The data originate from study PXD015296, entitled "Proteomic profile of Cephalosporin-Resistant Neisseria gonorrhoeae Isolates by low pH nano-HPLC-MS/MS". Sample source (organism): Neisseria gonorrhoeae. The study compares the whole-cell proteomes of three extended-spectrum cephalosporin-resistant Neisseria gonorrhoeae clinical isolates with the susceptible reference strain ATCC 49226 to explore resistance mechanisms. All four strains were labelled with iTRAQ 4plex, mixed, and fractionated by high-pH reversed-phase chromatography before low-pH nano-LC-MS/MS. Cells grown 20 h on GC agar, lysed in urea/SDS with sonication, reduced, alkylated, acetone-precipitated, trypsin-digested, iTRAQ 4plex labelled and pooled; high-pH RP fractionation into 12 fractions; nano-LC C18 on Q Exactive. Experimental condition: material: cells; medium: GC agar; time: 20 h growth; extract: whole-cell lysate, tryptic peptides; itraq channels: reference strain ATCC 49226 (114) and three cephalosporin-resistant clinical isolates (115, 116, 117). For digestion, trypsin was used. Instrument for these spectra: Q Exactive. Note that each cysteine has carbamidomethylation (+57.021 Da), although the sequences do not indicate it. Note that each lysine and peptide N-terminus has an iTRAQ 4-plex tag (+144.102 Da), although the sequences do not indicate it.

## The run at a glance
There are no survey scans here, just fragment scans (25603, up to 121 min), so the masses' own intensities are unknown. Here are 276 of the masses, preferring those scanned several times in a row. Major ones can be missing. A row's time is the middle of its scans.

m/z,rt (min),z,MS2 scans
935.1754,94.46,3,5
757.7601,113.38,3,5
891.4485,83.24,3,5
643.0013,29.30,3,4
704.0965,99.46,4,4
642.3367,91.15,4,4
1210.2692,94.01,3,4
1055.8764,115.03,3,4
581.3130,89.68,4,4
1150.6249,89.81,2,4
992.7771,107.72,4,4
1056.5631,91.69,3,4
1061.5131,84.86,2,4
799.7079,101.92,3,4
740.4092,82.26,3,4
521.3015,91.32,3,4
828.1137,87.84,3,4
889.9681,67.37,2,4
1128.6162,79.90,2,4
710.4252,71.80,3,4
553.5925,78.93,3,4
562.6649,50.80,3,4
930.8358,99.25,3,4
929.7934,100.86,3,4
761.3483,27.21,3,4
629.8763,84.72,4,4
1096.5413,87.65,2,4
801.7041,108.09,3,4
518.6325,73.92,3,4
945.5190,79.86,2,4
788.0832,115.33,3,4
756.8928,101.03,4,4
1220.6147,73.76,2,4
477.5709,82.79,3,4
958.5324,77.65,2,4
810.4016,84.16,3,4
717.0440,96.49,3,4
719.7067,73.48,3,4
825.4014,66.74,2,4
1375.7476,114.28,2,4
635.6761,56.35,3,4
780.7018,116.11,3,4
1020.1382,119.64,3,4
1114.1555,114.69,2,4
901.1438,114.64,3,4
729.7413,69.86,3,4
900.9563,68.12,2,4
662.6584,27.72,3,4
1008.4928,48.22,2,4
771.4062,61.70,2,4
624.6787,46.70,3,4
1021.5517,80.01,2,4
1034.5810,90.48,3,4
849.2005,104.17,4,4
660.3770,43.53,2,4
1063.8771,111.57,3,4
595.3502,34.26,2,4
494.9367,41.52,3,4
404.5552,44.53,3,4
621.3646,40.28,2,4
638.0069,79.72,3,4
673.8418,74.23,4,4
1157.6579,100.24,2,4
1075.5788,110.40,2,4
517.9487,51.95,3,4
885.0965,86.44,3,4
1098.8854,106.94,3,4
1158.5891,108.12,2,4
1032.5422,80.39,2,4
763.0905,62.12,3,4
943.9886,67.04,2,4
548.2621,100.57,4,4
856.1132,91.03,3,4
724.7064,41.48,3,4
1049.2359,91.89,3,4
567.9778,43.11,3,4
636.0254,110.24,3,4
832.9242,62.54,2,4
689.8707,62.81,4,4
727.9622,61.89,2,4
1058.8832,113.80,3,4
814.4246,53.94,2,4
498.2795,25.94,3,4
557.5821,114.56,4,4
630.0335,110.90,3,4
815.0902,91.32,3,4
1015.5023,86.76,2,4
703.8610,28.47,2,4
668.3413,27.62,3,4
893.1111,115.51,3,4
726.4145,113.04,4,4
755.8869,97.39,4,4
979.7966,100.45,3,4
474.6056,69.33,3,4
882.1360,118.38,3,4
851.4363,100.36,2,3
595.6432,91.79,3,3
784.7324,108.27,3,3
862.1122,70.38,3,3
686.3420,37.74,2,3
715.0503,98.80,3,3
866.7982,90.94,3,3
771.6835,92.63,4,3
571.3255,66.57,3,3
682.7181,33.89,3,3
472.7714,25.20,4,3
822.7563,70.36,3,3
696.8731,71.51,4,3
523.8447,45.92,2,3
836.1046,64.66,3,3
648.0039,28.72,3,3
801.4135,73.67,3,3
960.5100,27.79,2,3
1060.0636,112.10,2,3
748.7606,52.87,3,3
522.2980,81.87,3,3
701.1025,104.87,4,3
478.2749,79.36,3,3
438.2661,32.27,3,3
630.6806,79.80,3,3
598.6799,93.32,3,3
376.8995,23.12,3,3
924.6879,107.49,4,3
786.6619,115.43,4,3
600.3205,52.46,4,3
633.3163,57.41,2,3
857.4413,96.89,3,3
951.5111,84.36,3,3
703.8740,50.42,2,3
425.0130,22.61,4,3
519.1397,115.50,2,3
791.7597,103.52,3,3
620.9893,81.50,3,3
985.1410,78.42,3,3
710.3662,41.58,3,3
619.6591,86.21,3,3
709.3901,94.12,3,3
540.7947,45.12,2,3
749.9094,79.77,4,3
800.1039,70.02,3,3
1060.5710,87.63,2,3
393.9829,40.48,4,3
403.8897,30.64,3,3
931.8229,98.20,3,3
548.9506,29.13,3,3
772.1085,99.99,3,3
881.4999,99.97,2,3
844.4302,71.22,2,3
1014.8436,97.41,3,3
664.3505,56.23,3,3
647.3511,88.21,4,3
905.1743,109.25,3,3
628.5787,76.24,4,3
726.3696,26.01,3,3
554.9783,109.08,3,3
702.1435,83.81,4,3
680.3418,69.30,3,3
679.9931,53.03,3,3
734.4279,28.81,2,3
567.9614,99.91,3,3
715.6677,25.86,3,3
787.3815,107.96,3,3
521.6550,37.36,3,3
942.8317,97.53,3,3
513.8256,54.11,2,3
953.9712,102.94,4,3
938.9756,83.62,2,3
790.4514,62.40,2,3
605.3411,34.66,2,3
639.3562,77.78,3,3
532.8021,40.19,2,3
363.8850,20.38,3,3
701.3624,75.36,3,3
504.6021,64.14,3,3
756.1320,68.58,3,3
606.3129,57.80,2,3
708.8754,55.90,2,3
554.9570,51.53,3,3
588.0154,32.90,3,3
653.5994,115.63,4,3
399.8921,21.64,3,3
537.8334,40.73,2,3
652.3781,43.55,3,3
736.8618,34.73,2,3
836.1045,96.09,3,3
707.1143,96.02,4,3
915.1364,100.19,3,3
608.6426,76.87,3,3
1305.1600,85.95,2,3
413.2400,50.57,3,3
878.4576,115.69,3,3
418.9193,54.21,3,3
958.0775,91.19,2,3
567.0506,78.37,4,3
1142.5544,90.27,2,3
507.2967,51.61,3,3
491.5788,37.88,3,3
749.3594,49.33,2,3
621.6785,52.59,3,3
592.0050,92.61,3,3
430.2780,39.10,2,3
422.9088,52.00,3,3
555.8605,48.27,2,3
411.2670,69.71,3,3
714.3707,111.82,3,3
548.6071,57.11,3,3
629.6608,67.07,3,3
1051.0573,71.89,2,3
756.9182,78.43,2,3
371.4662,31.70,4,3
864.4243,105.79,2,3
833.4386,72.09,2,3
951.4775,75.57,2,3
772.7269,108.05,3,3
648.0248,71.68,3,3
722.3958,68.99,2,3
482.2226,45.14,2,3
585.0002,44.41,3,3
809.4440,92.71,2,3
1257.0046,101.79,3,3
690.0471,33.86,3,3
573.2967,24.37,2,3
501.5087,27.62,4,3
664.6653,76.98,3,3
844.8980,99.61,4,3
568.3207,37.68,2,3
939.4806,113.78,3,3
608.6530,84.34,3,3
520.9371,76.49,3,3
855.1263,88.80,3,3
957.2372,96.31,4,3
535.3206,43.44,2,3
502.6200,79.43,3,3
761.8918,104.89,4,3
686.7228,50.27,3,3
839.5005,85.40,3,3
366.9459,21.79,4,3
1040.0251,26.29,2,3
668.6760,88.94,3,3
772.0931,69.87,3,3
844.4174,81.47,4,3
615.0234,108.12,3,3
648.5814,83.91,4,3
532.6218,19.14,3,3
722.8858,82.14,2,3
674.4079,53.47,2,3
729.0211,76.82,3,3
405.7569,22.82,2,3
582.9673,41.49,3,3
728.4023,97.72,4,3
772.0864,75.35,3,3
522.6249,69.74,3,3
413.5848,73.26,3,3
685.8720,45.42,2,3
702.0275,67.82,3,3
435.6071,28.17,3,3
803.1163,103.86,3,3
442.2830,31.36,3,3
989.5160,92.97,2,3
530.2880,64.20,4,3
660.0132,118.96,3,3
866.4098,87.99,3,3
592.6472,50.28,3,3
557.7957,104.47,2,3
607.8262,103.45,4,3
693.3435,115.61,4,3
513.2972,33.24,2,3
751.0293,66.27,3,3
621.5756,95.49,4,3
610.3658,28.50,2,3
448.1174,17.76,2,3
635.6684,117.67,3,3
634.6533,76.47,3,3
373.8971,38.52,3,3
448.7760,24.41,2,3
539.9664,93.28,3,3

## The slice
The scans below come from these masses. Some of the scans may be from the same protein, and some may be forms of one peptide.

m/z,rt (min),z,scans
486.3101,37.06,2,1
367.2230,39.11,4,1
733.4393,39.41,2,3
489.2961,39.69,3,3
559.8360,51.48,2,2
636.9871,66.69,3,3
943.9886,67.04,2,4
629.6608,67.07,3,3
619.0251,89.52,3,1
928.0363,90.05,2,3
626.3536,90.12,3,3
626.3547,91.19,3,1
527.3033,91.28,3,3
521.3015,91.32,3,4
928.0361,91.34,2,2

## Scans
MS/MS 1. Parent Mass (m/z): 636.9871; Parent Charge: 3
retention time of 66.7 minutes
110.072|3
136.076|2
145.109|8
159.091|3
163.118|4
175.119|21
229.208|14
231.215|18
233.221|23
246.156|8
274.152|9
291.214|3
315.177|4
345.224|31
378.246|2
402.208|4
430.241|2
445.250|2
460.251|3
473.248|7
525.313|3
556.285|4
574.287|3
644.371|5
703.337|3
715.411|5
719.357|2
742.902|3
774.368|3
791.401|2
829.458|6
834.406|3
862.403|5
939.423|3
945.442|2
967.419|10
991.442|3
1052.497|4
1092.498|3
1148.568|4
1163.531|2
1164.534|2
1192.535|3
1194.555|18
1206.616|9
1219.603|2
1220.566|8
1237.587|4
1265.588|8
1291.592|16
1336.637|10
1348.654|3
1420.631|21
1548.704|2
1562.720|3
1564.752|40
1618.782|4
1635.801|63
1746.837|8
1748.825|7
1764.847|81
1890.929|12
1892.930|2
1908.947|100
Peak identities: -
Rank 1: unassigned

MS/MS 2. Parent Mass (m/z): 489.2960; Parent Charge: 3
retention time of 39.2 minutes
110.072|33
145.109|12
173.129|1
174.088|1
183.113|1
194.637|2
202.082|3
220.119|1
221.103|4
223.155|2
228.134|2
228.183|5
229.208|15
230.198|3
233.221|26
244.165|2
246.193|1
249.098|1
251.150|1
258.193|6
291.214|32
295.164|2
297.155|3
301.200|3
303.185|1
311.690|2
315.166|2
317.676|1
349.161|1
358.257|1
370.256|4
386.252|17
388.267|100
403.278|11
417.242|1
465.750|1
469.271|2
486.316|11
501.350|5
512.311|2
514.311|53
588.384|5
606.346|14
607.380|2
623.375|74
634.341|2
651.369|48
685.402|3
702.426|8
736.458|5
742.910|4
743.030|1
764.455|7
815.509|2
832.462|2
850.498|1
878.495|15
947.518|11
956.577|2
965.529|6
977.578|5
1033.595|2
Peak identities: 110.072 [imm(H)]; 145.109 [whole tag]; 174.088 [internal NS-28]; 194.637 [y2(2+)]; 202.082 [internal NS]; 223.155 [internal HL-28]; 228.134 [internal LN]; 230.198 [a1]; 251.150 [internal HL]; 258.193 [b1]; 291.214 [y1]; 297.155 [internal LNS-18]; 315.166 [internal LNS]; 317.676 [b4-17(2+)]; 358.257 [a2]; 370.256 [y2-18]; 386.252 [b2]; 388.267 [y2]; 486.316 [a3]; 501.350 [y3]; 514.311 [b3]; 588.384 [y4]; 623.375 [a4]; 634.341 [b4-17]; 651.369 [b4]; 685.402 [y5-17]; 702.426 [y5]; 736.458 [a5]; 764.455 [b5]; 815.509 [y6]; 850.498 [a6]; 878.495 [b6]; 947.518 [b7-18]; 965.529 [b7]
Rank 1: LQQHLNSLPK (prob. 0.99)
Source protein: Chaperone protein ClpB (clpB, A0AB74EGG2)

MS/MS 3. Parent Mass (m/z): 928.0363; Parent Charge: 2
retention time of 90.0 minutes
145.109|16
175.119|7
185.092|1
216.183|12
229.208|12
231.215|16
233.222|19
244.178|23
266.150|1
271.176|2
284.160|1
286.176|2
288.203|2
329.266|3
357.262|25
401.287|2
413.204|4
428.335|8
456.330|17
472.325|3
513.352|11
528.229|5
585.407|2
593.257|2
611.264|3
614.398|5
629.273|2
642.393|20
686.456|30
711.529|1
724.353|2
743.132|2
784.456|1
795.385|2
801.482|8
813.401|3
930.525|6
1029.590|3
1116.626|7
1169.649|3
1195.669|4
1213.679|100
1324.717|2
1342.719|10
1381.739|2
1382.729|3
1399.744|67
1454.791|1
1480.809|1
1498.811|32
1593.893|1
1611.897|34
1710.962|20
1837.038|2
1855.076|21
Peak identities: 145.109 [whole tag]; 175.119 [y1]; 185.092 [internal PS]; 216.183 [a1]; 244.178 [b1]; 266.150 [internal PSV-18]; 271.176 [y2-17]; 284.160 [internal PSV]; 286.176 [internal TIA]; 288.203 [y2]; 329.266 [a2]; 357.262 [b2]; 401.287 [y3]; 413.204 [internal EPSV]; 428.335 [a3]; 456.330 [b3]; 472.325 [y4]; 513.352 [b4]; 528.229 [internal PSVED]; 585.407 [y5]; 614.398 [a5]; 642.393 [b5]; 686.456 [y6]; 784.456 [y7-17]; 801.482 [y7]; 930.525 [y8]; 1029.590 [y9]; 1116.626 [y10]; 1195.669 [y11-18]; 1213.679 [y11]; 1324.717 [y12-18]; 1342.719 [y12]; 1381.739 [y13-18]; 1382.729 [y13-17]; 1399.744 [y13]; 1454.791 [b13]; 1480.809 [y14-18]; 1498.811 [y14]; 1593.893 [y15-18]; 1611.897 [y15]; 1855.076 [p]
Rank 1: VLVGEPSVEDTIAILR (prob. 0.99)
Source protein: Chaperone protein ClpB (clpB, A0AB74EGG2)

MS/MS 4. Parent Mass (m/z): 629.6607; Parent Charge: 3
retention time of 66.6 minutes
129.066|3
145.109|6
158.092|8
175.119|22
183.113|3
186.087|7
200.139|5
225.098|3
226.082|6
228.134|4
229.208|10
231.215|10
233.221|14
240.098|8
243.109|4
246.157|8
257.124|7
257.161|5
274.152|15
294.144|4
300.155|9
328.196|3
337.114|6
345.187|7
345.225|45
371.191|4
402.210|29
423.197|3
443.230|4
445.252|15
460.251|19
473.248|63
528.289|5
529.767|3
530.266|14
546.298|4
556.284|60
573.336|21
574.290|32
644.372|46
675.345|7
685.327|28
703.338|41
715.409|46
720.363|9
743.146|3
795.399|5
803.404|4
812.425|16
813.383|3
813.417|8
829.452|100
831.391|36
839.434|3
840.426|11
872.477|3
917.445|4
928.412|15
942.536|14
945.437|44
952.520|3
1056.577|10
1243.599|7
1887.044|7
Peak identities: 129.066 [internal AG]; 145.109 [whole tag]; 158.092 [y1-17]; 175.119 [y1]; 186.087 [internal NA]; 200.139 [internal NI-28]; 228.134 [internal NI]; 243.109 [internal QN]; 246.157 [a1]; 257.124 [internal NAA]; 257.161 [y2-17]; 274.152 [b1]; 300.155 [internal AID]; 328.196 [y3-17]; 345.187 [b2]; 345.225 [y3]; 371.191 [internal AAID]; 402.210 [b3]; 445.252 [a4]; 460.251 [y4]; 473.248 [b4]; 546.298 [a5]; 556.284 [b5-18]; 573.336 [y5]; 574.290 [b5]; 644.372 [y6]; 675.345 [a6]; 685.327 [b6-18]; 703.338 [b6]; 715.409 [y7]; 803.404 [a7]; 812.425 [y8-17]; 813.383 [b7-18]; 829.452 [y8]; 831.391 [b7]; 917.445 [a8]; 928.412 [b8-17]; 942.536 [y9]; 945.437 [b8]; 1056.577 [y10]; 1243.599 [b11]
Rank 1: EAGATEQNINAAIDAVR (prob. 0.99)
Source protein: Chaperone protein ClpB (clpB, A0AB74EGG2)

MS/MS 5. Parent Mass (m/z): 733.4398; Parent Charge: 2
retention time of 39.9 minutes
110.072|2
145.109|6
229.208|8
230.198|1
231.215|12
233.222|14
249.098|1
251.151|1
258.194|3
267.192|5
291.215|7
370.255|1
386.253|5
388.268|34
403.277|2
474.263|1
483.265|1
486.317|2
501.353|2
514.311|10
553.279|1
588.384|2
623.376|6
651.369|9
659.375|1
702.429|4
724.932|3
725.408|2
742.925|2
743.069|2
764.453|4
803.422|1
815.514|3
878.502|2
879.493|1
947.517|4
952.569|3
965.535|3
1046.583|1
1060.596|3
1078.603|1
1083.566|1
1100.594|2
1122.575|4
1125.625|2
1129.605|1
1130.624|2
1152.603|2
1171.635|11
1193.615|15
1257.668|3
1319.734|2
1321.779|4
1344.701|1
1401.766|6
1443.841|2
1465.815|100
Same neutral mass as scan 2, at another charge. The peaks in common include that scan's b6, b7, y1, y2, y3, y4, y5 and y6.
Peak identities: 110.072 [imm(H)]; 145.109 [whole tag]; 230.198 [a1]; 258.194 [b1]; 291.215 [y1]; 370.255 [y2-18]; 386.253 [b2]; 388.268 [y2]; 474.263 [b7-18(2+)]; 483.265 [b7(2+)]; 486.317 [a3]; 501.353 [y3]; 514.311 [b3]; 588.384 [y4]; 623.376 [a4]; 651.369 [b4]; 702.429 [y5]; 724.932 [p-17(2+)]; 764.453 [b5]; 815.514 [y6]; 878.502 [b6]; 947.517 [b7-18]; 952.569 [y7]; 965.535 [b7]; 1060.596 [b8-18]; 1078.603 [b8]
Rank 1: LQQHLNSLPK (prob. 0.99)
Source protein: Chaperone protein ClpB (clpB, A0AB74EGG2)

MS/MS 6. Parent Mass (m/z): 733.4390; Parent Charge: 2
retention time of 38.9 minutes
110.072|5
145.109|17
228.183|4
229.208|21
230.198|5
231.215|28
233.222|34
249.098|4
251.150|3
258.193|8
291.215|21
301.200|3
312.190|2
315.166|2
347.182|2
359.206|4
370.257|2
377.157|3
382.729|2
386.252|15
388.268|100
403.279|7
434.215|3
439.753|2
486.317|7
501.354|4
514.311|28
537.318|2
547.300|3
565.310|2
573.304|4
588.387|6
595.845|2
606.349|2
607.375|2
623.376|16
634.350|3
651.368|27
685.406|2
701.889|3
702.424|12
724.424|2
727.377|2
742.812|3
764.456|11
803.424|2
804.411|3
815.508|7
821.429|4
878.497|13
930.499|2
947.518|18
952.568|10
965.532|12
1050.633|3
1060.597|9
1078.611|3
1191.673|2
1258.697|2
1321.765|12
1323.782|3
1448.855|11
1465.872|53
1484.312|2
The same precursor as scan 5. Shared peaks include that scan's b8, y1, y2, y3, y4, y5, y6 and y7.
Peak identities: 110.072 [imm(H)]; 145.109 [whole tag]; 230.198 [a1]; 251.150 [internal HL]; 258.193 [b1]; 291.215 [y1]; 315.166 [internal LNS]; 370.257 [y2-18]; 382.729 [b5(2+)]; 386.252 [b2]; 388.268 [y2]; 439.753 [b6(2+)]; 486.317 [a3]; 501.354 [y3]; 514.311 [b3]; 588.387 [y4]; 595.845 [y9-18(2+)]; 623.376 [a4]; 634.350 [b4-17]; 651.368 [b4]; 685.406 [y5-17]; 702.424 [y5]; 764.456 [b5]; 815.508 [y6]; 878.497 [b6]; 947.518 [b7-18]; 952.568 [y7]; 965.532 [b7]; 1060.597 [b8-18]; 1078.611 [b8]; 1191.673 [y9-17]; 1465.872 [p]
Rank 1: LQQHLNSLPK (prob. 0.99)
Source protein: Chaperone protein ClpB (clpB, A0AB74EGG2)

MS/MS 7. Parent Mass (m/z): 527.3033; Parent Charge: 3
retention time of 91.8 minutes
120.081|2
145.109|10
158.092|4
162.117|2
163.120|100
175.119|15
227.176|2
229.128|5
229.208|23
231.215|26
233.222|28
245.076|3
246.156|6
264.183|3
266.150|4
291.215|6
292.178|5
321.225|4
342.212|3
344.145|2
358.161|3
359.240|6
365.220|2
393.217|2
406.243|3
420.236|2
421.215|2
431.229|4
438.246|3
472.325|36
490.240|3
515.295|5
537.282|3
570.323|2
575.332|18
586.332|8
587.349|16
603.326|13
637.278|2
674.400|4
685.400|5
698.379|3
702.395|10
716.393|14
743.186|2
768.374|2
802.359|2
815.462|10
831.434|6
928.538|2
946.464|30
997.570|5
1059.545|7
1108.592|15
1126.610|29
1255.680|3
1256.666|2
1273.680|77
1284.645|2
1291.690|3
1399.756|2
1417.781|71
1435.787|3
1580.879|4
Peak identities: 145.109 [whole tag]; 246.156 [a1]; 291.215 [y1]; 359.240 [a2]; 406.243 [y2]; 438.246 [y6-18(2+)]; 515.295 [b3]; 586.332 [b4]; 685.400 [b5]
Rank 1: ELQAVLNLM[Oxidation]DK with an M+2 precursor (prob. 0.25)
Source protein: Chaperone protein ClpB (clpB, A0AB74EGG2), if the peptide is right

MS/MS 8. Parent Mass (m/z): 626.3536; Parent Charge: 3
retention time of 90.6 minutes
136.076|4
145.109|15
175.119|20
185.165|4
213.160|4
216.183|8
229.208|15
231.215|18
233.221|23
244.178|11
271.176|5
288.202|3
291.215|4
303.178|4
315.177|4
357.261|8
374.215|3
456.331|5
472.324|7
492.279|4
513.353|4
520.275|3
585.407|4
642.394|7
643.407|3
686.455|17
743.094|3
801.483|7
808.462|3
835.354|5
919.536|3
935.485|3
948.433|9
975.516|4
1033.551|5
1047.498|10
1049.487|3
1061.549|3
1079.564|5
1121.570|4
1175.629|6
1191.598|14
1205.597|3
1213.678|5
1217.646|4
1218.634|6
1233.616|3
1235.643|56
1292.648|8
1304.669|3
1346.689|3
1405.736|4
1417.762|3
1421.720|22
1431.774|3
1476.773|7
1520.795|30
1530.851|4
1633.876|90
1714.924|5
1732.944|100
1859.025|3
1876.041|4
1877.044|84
Compared with scan 3, this peptide measures about 21.98 Da heavier. Shared peaks include that scan's b4, b5, y1, y2, y4, y5, y6 and y7. Moved by the same mass: scan 3's b13 to 1476.773, y13 to 1421.720, y14 to 1520.795, y15 to 1633.876.
Peak identities: 145.109 [whole tag]; 175.119 [y1]; 185.165 [internal LV-28]; 213.160 [internal LV]; 216.183 [a1]; 244.178 [b1]; 271.176 [y2-17]; 288.202 [y2]; 357.261 [b2]; 456.331 [b3]; 472.324 [y4]; 513.353 [b4]; 585.407 [y5]; 642.394 [b5]; 686.455 [y6]; 801.483 [y7]; 808.462 [b7-18]; 935.485 [y8-17]; 1121.570 [y10-17]; 1191.598 [b10]; 1217.646 [y11-18]; 1218.634 [y11-17]; 1292.648 [b11]; 1346.689 [y12-18]; 1405.736 [b12]; 1421.720 [y13]; 1476.773 [b13]; 1520.795 [y14]; 1633.876 [y15]; 1877.044 [p]
Rank 1: VLVGEPSVEDTIAILR plus a sodium ion in place of a proton (+21.982 Da), site not determined (prob. 0.90)
Source protein: Chaperone protein ClpB (clpB, A0AB74EGG2)

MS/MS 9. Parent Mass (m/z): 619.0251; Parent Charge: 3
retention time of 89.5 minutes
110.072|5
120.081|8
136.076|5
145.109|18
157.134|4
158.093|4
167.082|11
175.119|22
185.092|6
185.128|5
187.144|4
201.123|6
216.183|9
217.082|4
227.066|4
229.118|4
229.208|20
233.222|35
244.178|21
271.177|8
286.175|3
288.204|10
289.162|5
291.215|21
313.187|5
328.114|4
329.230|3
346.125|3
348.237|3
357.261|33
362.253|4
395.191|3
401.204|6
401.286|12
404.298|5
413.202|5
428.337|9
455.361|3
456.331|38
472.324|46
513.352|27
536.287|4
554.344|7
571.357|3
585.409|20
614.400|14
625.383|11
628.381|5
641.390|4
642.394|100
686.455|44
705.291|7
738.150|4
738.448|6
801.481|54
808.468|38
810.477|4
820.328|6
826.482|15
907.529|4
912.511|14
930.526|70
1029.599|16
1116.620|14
The same neutral mass as scan 3, in a different charge state. The peaks in common include that scan's y3, y4, y5, y6, y7, y8, y9 and y10.
Peak identities: 145.109 [whole tag]; 157.134 [internal IA-28]; 158.093 [y1-17]; 167.082 [internal PS-18]; 175.119 [y1]; 185.092 [internal PS]; 185.128 [internal IA]; 201.123 [internal VE-28]; 216.183 [a1]; 217.082 [internal DT]; 229.118 [internal VE]; 244.178 [b1]; 271.177 [y2-17]; 286.175 [internal TIA]; 288.204 [y2]; 328.114 [internal EDT-18]; 346.125 [internal EDT]; 357.261 [b2]; 401.204 [internal DTIA]; 401.286 [y3]; 413.202 [internal EPSV]; 428.337 [a3]; 456.331 [b3]; 472.324 [y4]; 513.352 [b4]; 585.409 [y5]; 614.400 [a5]; 642.394 [b5]; 686.455 [y6]; 801.481 [y7]; 808.468 [b7-18]; 826.482 [b7]; 907.529 [b8-18]; 912.511 [y8-18]; 930.526 [y8]; 1029.599 [y9]; 1116.620 [y10]
Rank 1: VLVGEPSVEDTIAILR (prob. 0.99)
Source protein: Chaperone protein ClpB (clpB, A0AB74EGG2)

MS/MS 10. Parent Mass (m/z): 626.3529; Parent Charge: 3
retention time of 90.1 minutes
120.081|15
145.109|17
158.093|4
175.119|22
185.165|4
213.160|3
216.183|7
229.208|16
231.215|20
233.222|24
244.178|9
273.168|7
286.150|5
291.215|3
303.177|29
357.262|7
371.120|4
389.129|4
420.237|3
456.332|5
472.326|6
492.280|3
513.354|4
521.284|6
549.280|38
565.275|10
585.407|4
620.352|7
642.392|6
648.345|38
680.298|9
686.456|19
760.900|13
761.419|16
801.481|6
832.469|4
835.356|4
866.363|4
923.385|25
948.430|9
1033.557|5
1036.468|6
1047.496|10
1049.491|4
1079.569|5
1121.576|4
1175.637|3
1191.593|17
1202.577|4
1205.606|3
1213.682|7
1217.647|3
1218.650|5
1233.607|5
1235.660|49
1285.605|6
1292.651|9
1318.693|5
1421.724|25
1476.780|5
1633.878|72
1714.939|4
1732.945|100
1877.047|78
Same precursor as scan 8. A modification may sit on another residue here, which would move the fragments between the two sites. Recurring here: that scan's b13, y1, y4, y5, y6, y7, y13 and y15.
Peak identities: 145.109 [whole tag]; 158.093 [y1-17]; 175.119 [y1]; 216.183 [a1]; 244.178 [b1]; 357.262 [b2]; 456.332 [b3]; 472.326 [y4]; 513.354 [b4]; 585.407 [y5]; 620.352 [p-18(3+)]; 686.456 [y6]; 760.900 [y14(2+)]; 761.419 [b6]; 801.481 [y7]; 1191.593 [b10]; 1213.682 [y11]; 1292.651 [b11]; 1421.724 [y13]; 1476.780 [b13]; 1633.878 [y15]; 1877.047 [p]
Rank 1: VLVGEPSVEDTIAILR and a sodium ion in place of a proton (+21.982 Da), position not fixed by the fragments (prob. 0.90)
Source protein: Chaperone protein ClpB (clpB, A0AB74EGG2)

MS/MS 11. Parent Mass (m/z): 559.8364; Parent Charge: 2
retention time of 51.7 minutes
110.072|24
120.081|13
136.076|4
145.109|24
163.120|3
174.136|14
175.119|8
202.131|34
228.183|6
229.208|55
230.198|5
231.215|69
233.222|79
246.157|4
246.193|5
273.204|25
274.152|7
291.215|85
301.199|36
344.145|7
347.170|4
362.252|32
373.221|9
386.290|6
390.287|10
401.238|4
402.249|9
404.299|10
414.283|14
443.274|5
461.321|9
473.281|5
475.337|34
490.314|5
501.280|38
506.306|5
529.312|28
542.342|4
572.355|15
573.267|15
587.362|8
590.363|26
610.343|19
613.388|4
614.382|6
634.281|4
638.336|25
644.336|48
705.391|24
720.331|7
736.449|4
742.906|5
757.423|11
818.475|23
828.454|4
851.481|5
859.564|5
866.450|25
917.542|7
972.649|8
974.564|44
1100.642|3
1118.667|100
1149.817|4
Peak identities: 145.109 [whole tag]; 174.136 [a1]; 202.131 [b1]; 273.204 [a2]; 291.215 [y1]; 301.199 [b2]; 344.145 [internal LN[Deamidated]D]; 362.252 [y2]; 386.290 [a3]; 414.283 [b3]; 475.337 [y3]; 529.312 [b4]; 572.355 [y4-18]; 590.363 [y4]; 644.336 [b5]; 705.391 [y5]; 757.423 [b6]; 818.475 [y6]; 828.454 [b7]; 917.542 [y7]; 1118.667 [p]
Rank 1: GVLN[Deamidated]DLAK (prob. 0.99)
Source protein: Chaperone protein ClpB (clpB, A0AB74EGG2)

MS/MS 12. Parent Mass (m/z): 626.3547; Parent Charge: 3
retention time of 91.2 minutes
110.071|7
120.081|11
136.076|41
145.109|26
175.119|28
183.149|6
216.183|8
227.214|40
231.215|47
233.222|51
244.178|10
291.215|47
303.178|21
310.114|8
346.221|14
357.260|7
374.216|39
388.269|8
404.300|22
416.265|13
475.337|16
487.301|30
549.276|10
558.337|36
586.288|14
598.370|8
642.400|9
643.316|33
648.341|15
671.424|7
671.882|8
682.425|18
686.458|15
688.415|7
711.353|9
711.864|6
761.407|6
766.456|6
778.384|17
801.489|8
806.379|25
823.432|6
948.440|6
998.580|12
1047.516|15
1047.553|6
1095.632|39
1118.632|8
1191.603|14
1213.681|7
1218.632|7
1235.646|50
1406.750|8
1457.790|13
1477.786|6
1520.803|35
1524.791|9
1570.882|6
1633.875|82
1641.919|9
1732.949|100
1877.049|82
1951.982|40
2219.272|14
Peak identities: 145.109 [whole tag]; 175.119 [y1]; 216.183 [a1]; 244.178 [b1]; 357.260 [b2]; 642.400 [b5]; 686.458 [y6]; 711.353 [y13(2+)]; 801.489 [y7]; 1191.603 [b10]; 1218.632 [y11-17]; 1235.646 [y11]; 1520.803 [y14]; 1633.875 [y15]; 1877.049 [p]
Rank 1: VLVGEPSVEDTIAILR, carrying a sodium ion in place of a proton (+21.982 Da) at an undetermined site (prob. 0.40)
Source protein: Chaperone protein ClpB (clpB, A0AB74EGG2), if the peptide is right

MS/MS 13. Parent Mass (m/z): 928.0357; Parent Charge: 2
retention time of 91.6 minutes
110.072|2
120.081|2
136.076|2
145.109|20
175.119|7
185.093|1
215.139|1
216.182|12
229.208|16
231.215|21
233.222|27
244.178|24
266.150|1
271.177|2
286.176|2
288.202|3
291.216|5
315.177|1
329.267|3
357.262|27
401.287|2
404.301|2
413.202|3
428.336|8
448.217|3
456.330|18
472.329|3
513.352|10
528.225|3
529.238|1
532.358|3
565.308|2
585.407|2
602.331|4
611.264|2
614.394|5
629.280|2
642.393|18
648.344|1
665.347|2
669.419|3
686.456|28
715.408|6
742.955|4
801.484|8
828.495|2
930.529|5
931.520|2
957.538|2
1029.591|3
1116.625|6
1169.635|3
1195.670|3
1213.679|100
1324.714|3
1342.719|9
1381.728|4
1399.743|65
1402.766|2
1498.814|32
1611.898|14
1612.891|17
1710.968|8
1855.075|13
The same precursor as scan 3, but 2 min later. Shared peaks include that scan's y8, y9, y10, y11, y12, y13, y14 and y15.
Peak identities: 145.109 [whole tag]; 175.119 [y1]; 185.093 [internal PS]; 215.139 [internal TI]; 216.182 [a1]; 244.178 [b1]; 271.177 [y2-17]; 286.176 [internal TIA]; 288.202 [y2]; 329.267 [a2]; 357.262 [b2]; 401.287 [y3]; 413.202 [internal EPSV]; 428.336 [a3]; 456.330 [b3]; 472.329 [y4]; 513.352 [b4]; 585.407 [y5]; 629.280 [internal PSVEDT]; 642.393 [b5]; 686.456 [y6]; 801.484 [y7]; 930.529 [y8]; 1029.591 [y9]; 1116.625 [y10]; 1195.670 [y11-18]; 1213.679 [y11]; 1324.714 [y12-18]; 1342.719 [y12]; 1381.728 [y13-18]; 1399.743 [y13]; 1498.814 [y14]; 1611.898 [y15]; 1612.891 [y15 M+1]; 1855.075 [p]
Rank 1: VLVGEPSVEDTIAILR (prob. 0.99)
Source protein: Chaperone protein ClpB (clpB, A0AB74EGG2)

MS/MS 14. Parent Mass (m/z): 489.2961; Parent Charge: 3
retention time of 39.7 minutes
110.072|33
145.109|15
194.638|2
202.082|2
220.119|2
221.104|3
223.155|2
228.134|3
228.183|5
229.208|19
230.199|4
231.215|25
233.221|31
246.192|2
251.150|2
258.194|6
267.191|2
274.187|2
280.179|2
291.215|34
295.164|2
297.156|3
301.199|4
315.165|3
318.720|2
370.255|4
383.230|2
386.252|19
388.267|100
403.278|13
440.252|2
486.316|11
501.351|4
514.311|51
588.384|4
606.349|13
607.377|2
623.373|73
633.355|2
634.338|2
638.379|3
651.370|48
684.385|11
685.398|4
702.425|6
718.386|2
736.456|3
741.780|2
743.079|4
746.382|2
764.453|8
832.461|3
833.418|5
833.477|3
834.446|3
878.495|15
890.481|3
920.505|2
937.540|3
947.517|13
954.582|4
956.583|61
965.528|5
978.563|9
Same precursor as scan 2. The peaks in common include that scan's b6, b7, y1, y2, y2(2+), y3, y4 and y5.
Peak identities: 110.072 [imm(H)]; 145.109 [whole tag]; 194.638 [y2(2+)]; 202.082 [internal NS]; 223.155 [internal HL-28]; 228.134 [internal LN]; 230.199 [a1]; 251.150 [internal HL]; 258.194 [b1]; 274.187 [y1-17]; 291.215 [y1]; 297.156 [internal LNS-18]; 315.165 [internal LNS]; 370.255 [y2-18]; 386.252 [b2]; 388.267 [y2]; 486.316 [a3]; 501.351 [y3]; 514.311 [b3]; 588.384 [y4]; 623.373 [a4]; 633.355 [b4-18]; 634.338 [b4-17]; 651.370 [b4]; 685.398 [y5-17]; 702.425 [y5]; 736.456 [a5]; 764.453 [b5]; 878.495 [b6]; 947.517 [b7-18]; 965.528 [b7]
Rank 1: LQQHLNSLPK (prob. 0.99)
Source protein: Chaperone protein ClpB (clpB, A0AB74EGG2)

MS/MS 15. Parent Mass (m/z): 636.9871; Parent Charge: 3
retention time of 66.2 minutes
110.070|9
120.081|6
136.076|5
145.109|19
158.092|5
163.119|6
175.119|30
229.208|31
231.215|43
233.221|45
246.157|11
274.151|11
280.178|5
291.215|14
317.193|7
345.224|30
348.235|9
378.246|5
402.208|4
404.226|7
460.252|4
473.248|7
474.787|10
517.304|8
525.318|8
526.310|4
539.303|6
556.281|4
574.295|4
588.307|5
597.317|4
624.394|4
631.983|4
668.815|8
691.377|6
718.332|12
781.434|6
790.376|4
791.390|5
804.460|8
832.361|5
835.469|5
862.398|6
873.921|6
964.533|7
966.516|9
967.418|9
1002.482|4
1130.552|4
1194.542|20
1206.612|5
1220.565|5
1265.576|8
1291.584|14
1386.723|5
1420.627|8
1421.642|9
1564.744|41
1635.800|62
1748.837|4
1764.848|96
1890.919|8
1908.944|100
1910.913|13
Relative to scan 4, this peptide measures about 21.98 Da heavier. Shared peaks include scan 4's b1, b3, b4, b5, y1, y3 and y4. Moved by the same mass: scan 4's b8 to 967.418, b11 to 1265.576.
Peak identities: 145.109 [whole tag]; 158.092 [y1-17]; 175.119 [y1]; 246.157 [a1]; 274.151 [b1]; 317.193 [a2]; 345.224 [y3]; 402.208 [b3]; 460.252 [y4]; 473.248 [b4]; 556.281 [b5-18]; 574.295 [b5]; 967.418 [b8]; 1194.542 [b10]; 1265.576 [b11]; 1564.744 [b14]; 1635.800 [b15]; 1908.944 [p]
Rank 1: EAGATEQNINAAIDAVR with a sodium ion in place of a proton (+21.982 Da) (unlocalised) (prob. 0.90)
Source protein: Chaperone protein ClpB (clpB, A0AB74EGG2)

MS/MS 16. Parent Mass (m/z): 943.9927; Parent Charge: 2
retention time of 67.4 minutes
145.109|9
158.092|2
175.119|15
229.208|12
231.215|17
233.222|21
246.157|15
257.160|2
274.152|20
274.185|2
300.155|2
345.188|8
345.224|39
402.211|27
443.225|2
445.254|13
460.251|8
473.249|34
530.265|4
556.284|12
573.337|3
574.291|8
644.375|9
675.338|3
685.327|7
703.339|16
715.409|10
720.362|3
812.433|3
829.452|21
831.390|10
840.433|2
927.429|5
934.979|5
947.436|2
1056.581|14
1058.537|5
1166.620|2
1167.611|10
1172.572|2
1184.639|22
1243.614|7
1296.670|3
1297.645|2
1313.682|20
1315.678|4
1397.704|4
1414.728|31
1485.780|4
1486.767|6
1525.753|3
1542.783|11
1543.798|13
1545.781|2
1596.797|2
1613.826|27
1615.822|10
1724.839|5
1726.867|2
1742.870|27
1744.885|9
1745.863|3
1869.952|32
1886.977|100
Same neutral mass as scan 4, at another charge. The peaks in common include that scan's y1, y3, y4, y5, y6, y7, y8 and y10.
Peak identities: 145.109 [whole tag]; 158.092 [y1-17]; 175.119 [y1]; 246.157 [a1]; 257.160 [y2-17]; 274.152 [b1]; 274.185 [y2]; 300.155 [internal AID]; 345.188 [b2]; 345.224 [y3]; 402.211 [b3]; 443.225 [y4-17]; 445.254 [a4]; 460.251 [y4]; 473.249 [b4]; 556.284 [b5-18]; 573.337 [y5]; 574.291 [b5]; 644.375 [y6]; 685.327 [b6-18]; 703.339 [b6]; 715.409 [y7]; 812.433 [y8-17]; 829.452 [y8]; 831.390 [b7]; 927.429 [b8-18]; 934.979 [p-18(2+)]; 1056.581 [y10]; 1058.537 [b9]; 1166.620 [y11-18]; 1167.611 [y11-17]; 1172.572 [b10]; 1184.639 [y11]; 1243.614 [b11]; 1296.670 [y12-17]; 1313.682 [y12]; 1397.704 [y13-17]; 1414.728 [y13]; 1485.780 [y14]; 1542.783 [y15]; 1543.798 [y15 M+1]; 1596.797 [y16-17]; 1613.826 [y16]; 1886.977 [p]
Rank 1: EAGATEQNINAAIDAVR (prob. 0.99)
Source protein: Chaperone protein ClpB (clpB, A0AB74EGG2)

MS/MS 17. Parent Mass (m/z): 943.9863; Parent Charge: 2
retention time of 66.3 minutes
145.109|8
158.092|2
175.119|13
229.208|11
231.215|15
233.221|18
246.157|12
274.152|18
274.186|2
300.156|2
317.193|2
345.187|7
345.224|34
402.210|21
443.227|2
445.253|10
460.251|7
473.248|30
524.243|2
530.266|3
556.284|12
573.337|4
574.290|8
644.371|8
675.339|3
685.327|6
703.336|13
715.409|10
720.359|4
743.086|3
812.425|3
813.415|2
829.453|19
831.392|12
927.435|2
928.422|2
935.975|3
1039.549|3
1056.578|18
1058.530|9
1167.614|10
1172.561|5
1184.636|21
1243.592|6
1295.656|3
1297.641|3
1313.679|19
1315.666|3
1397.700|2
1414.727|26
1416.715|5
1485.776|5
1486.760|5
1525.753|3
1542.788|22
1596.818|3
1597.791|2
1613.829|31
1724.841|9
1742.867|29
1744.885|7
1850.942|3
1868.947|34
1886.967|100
The same neutral mass as scan 4, at another charge and at about the same time. Recurring here: that scan's y1, y3, y4, y5, y6, y7, y8 and y10.
Peak identities: 145.109 [whole tag]; 158.092 [y1-17]; 175.119 [y1]; 246.157 [a1]; 274.152 [b1]; 274.186 [y2]; 300.156 [internal AID]; 317.193 [a2]; 345.187 [b2]; 345.224 [y3]; 402.210 [b3]; 443.227 [y4-17]; 445.253 [a4]; 460.251 [y4]; 473.248 [b4]; 556.284 [b5-18]; 573.337 [y5]; 574.290 [b5]; 644.371 [y6]; 675.339 [a6]; 685.327 [b6-18]; 703.336 [b6]; 715.409 [y7]; 812.425 [y8-17]; 829.453 [y8]; 831.392 [b7]; 927.435 [b8-18]; 928.422 [b8-17]; 1039.549 [y10-17]; 1056.578 [y10]; 1058.530 [b9]; 1167.614 [y11-17]; 1172.561 [b10]; 1184.636 [y11]; 1243.592 [b11]; 1295.656 [y12-18]; 1313.679 [y12]; 1397.700 [y13-17]; 1414.727 [y13]; 1485.776 [y14]; 1542.788 [y15]; 1613.829 [y16]; 1886.967 [p]
Rank 1: EAGATEQNINAAIDAVR (prob. 0.99)
Source protein: Chaperone protein ClpB (clpB, A0AB74EGG2)

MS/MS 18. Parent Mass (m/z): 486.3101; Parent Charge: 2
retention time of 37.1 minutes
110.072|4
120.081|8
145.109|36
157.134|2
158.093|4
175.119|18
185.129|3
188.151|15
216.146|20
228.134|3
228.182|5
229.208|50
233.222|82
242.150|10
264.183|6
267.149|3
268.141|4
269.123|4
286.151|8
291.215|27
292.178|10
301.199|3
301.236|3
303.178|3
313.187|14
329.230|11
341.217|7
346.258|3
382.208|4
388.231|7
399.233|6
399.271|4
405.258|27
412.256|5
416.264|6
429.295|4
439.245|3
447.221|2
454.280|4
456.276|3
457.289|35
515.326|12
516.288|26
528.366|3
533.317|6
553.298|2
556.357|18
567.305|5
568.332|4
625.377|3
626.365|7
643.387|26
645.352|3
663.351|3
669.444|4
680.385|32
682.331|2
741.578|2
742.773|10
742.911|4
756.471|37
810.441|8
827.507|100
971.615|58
Peak identities: 145.109 [whole tag]; 158.093 [y1-17]; 175.119 [y1]; 188.151 [a1]; 216.146 [b1]; 286.151 [y2-17]; 301.236 [a2]; 303.178 [y2]; 329.230 [b2]; 341.217 [internal IQV]; 399.233 [y3-17]; 416.264 [y3]; 429.295 [a3]; 457.289 [b3]; 515.326 [y4]; 528.366 [a4]; 556.357 [b4]; 626.365 [y5-17]; 643.387 [y5]; 669.444 [b5]; 756.471 [y6]; 971.615 [p]
Rank 1: AIQVLQR (prob. 0.99)
Source protein: Chaperone protein ClpB (clpB, A0AB74EGG2)

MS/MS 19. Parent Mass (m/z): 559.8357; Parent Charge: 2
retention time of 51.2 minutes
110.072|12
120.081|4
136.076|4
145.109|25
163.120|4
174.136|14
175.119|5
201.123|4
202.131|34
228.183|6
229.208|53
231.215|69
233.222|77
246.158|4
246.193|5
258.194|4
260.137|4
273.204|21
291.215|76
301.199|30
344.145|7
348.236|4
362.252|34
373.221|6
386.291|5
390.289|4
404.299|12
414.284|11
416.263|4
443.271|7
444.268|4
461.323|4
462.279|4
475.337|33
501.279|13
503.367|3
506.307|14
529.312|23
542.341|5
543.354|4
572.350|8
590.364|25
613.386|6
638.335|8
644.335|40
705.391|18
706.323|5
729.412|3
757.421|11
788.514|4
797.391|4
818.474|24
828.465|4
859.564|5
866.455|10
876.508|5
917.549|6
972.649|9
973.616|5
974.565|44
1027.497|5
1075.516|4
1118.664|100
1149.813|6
The same precursor as scan 11. Shared peaks include that scan's b7, y1, y2, y3, y4, y5, y6 and y7.
Peak identities: 145.109 [whole tag]; 174.136 [a1]; 202.131 [b1]; 273.204 [a2]; 291.215 [y1]; 301.199 [b2]; 344.145 [internal LN[Deamidated]D]; 362.252 [y2]; 386.291 [a3]; 414.284 [b3]; 475.337 [y3]; 529.312 [b4]; 572.350 [y4-18]; 590.364 [y4]; 644.335 [b5]; 705.391 [y5]; 757.421 [b6]; 818.474 [y6]; 828.465 [b7]; 917.549 [y7]; 1118.664 [p]
Rank 1: GVLN[Deamidated]DLAK (prob. 0.99)
Source protein: Chaperone protein ClpB (clpB, A0AB74EGG2)

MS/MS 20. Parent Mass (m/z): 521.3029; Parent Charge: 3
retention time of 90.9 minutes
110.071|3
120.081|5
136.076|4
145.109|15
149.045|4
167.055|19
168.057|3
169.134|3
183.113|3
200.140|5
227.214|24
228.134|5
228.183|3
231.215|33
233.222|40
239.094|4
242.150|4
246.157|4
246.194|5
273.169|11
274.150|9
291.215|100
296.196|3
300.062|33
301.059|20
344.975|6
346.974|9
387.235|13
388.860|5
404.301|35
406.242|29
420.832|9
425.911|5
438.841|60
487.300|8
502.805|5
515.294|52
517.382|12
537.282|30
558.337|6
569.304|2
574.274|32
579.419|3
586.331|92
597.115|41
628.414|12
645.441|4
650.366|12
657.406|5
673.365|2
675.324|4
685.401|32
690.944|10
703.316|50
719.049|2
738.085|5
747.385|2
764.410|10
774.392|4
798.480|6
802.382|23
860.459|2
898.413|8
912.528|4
Peak identities: 145.109 [whole tag]; 200.140 [internal LN-28]; 228.134 [internal LN]; 242.150 [internal LQ]; 246.157 [a1]; 274.150 [b1]; 291.215 [y1]; 387.235 [b2]; 406.242 [y2]; 487.300 [a3]; 515.294 [b3]; 537.282 [y3]; 558.337 [a4]; 569.304 [b4-17]; 586.331 [b4]; 650.366 [y4]; 657.406 [a5]; 685.401 [b5]; 747.385 [y5-17]; 764.410 [y5]; 798.480 [b6]; 860.459 [y6-17]; 912.528 [b7]
Rank 1: ELQAVLNLMDK (prob. 0.99)
Source protein: Chaperone protein ClpB (clpB, A0AB74EGG2)

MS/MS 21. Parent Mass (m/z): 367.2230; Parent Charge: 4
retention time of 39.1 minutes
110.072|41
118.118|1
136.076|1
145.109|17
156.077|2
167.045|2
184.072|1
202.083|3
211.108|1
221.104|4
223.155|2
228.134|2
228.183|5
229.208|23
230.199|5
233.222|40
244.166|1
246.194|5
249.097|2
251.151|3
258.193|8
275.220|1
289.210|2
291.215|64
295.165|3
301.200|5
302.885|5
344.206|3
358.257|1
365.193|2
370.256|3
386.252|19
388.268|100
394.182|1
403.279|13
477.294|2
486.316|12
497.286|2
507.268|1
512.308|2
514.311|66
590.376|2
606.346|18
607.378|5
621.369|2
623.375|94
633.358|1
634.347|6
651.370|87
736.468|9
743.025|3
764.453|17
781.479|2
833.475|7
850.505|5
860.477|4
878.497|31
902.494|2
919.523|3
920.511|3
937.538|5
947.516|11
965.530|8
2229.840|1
Same neutral mass as scan 6, at another charge and at about the same time. Shared peaks include that scan's b2, b3, b4, b5, b6, b7, y1 and y2.
Peak identities: 110.072 [imm(H)]; 145.109 [whole tag]; 184.072 [internal NS-18]; 202.083 [internal NS]; 223.155 [internal HL-28]; 228.134 [internal LN]; 230.199 [a1]; 251.151 [internal HL]; 258.193 [b1]; 291.215 [y1]; 358.257 [a2]; 365.193 [internal HLN]; 370.256 [y2-18]; 386.252 [b2]; 388.268 [y2]; 394.182 [internal QQH]; 486.316 [a3]; 497.286 [b3-17]; 507.268 [internal QQHL]; 514.311 [b3]; 623.375 [a4]; 633.358 [b4-18]; 634.347 [b4-17]; 651.370 [b4]; 764.453 [b5]; 850.505 [a6]; 878.497 [b6]; 937.538 [a7]; 947.516 [b7-18]; 965.530 [b7]
Rank 1: LQQHLNSLPK (prob. 0.99)
Source protein: Chaperone protein ClpB (clpB, A0AB74EGG2)

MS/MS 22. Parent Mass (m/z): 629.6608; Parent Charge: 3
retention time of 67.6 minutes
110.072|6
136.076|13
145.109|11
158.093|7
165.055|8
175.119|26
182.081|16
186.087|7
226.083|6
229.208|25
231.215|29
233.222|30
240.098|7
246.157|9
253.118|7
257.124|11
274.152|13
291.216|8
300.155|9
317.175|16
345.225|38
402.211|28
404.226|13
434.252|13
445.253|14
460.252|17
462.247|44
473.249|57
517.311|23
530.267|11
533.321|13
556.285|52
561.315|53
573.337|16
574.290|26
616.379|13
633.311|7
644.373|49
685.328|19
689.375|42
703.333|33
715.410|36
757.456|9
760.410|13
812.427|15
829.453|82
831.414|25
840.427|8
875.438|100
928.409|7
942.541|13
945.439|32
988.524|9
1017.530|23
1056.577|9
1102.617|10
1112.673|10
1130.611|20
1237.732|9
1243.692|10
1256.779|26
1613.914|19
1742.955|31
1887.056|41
Same precursor as scan 4. Shared peaks include scan 4's y3, y4, y5, y6, y7, y8, y9 and y10.
Peak identities: 145.109 [whole tag]; 158.093 [y1-17]; 175.119 [y1]; 186.087 [internal NA]; 246.157 [a1]; 257.124 [internal NAA]; 274.152 [b1]; 300.155 [internal AID]; 345.225 [y3]; 402.211 [b3]; 445.253 [a4]; 460.252 [y4]; 473.249 [b4]; 556.285 [b5-18]; 573.337 [y5]; 574.290 [b5]; 644.373 [y6]; 685.328 [b6-18]; 703.333 [b6]; 715.410 [y7]; 812.427 [y8-17]; 829.453 [y8]; 928.409 [b8-17]; 942.541 [y9]; 945.439 [b8]; 1056.577 [y10]
Rank 1: EAGATEQNINAAIDAVR (prob. 0.99)
Source protein: Chaperone protein ClpB (clpB, A0AB74EGG2)
Probable co-eluting peptide: EGYRPNVGIILINER/3 at m/z 629.69, with 757.456 [y6]; 1017.530 [b8]; 1130.611 [b9]; 1237.732 [y11]; 1243.692 [b10]; 1613.914 [y14]

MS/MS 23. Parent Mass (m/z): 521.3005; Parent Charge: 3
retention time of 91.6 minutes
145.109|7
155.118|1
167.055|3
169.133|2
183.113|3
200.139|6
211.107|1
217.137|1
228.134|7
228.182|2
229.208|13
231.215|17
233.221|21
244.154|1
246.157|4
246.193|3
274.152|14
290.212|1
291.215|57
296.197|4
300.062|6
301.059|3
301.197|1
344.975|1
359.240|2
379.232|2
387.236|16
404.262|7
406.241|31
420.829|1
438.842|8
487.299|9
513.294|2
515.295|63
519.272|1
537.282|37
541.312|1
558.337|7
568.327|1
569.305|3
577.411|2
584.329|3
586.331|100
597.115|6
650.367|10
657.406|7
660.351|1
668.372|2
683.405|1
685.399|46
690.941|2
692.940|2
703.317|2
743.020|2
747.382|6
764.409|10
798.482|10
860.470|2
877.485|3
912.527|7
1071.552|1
Same precursor as scan 20. The peaks in common include scan 20's b5, b6, b7, y1, y2, y3, y4 and y5.
Peak identities: 145.109 [whole tag]; 200.139 [internal LN-28]; 228.134 [internal LN]; 246.157 [a1]; 274.152 [b1]; 291.215 [y1]; 359.240 [a2]; 387.236 [b2]; 406.241 [y2]; 487.299 [a3]; 515.295 [b3]; 519.272 [y3-18]; 537.282 [y3]; 558.337 [a4]; 569.305 [b4-17]; 586.331 [b4]; 650.367 [y4]; 657.406 [a5]; 668.372 [b5-17]; 685.399 [b5]; 747.382 [y5-17]; 764.409 [y5]; 798.482 [b6]; 860.470 [y6-17]; 877.485 [y6]; 912.527 [b7]
Rank 1: ELQAVLNLMDK (prob. 0.99)
Source protein: Chaperone protein ClpB (clpB, A0AB74EGG2)

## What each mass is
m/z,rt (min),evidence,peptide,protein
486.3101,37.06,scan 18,AIQVLQR,clpB
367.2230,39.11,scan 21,LQQHLNSLPK,clpB
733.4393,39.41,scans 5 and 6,LQQHLNSLPK,clpB
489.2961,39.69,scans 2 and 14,LQQHLNSLPK,clpB
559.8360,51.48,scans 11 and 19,GVLN[Deamidated]DLAK,clpB
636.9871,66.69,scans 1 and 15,EAGATEQNINAAIDAVR + a sodium ion in place of a proton (+21.982 Da) (site open),clpB
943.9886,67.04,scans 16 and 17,EAGATEQNINAAIDAVR,clpB
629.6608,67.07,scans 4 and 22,EAGATEQNINAAIDAVR,clpB
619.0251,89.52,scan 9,VLVGEPSVEDTIAILR,clpB
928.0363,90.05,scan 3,VLVGEPSVEDTIAILR,clpB
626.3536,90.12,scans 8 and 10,"VLVGEPSVEDTIAILR and a sodium ion in place of a proton (+21.982 Da), position not fixed by the fragments",clpB
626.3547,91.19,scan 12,"VLVGEPSVEDTIAILR, carrying a sodium ion in place of a proton (+21.982 Da) at an undetermined site (only a guess)","clpB, if the peptide is right"
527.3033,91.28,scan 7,ELQAVLNLM[Oxidation]DK with an M+2 precursor (only a guess),"clpB, if the peptide is right"
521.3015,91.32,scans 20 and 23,ELQAVLNLMDK,clpB
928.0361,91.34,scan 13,VLVGEPSVEDTIAILR,clpB

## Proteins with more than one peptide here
- Scans 2, 3, 4, 5, 6, 8, 9, 10, 11, 13, 14, 15, 16, 17, 18, 19, 20, 21, 22 and 23: 6 peptides of Chaperone protein ClpB (clpB, A0AB74EGG2). These scans cover residues 64-73, 86-96, 128-144, 190-196, 261-268 and 336-351 of its 859 residues. Scans 7 and 12 may belong here too.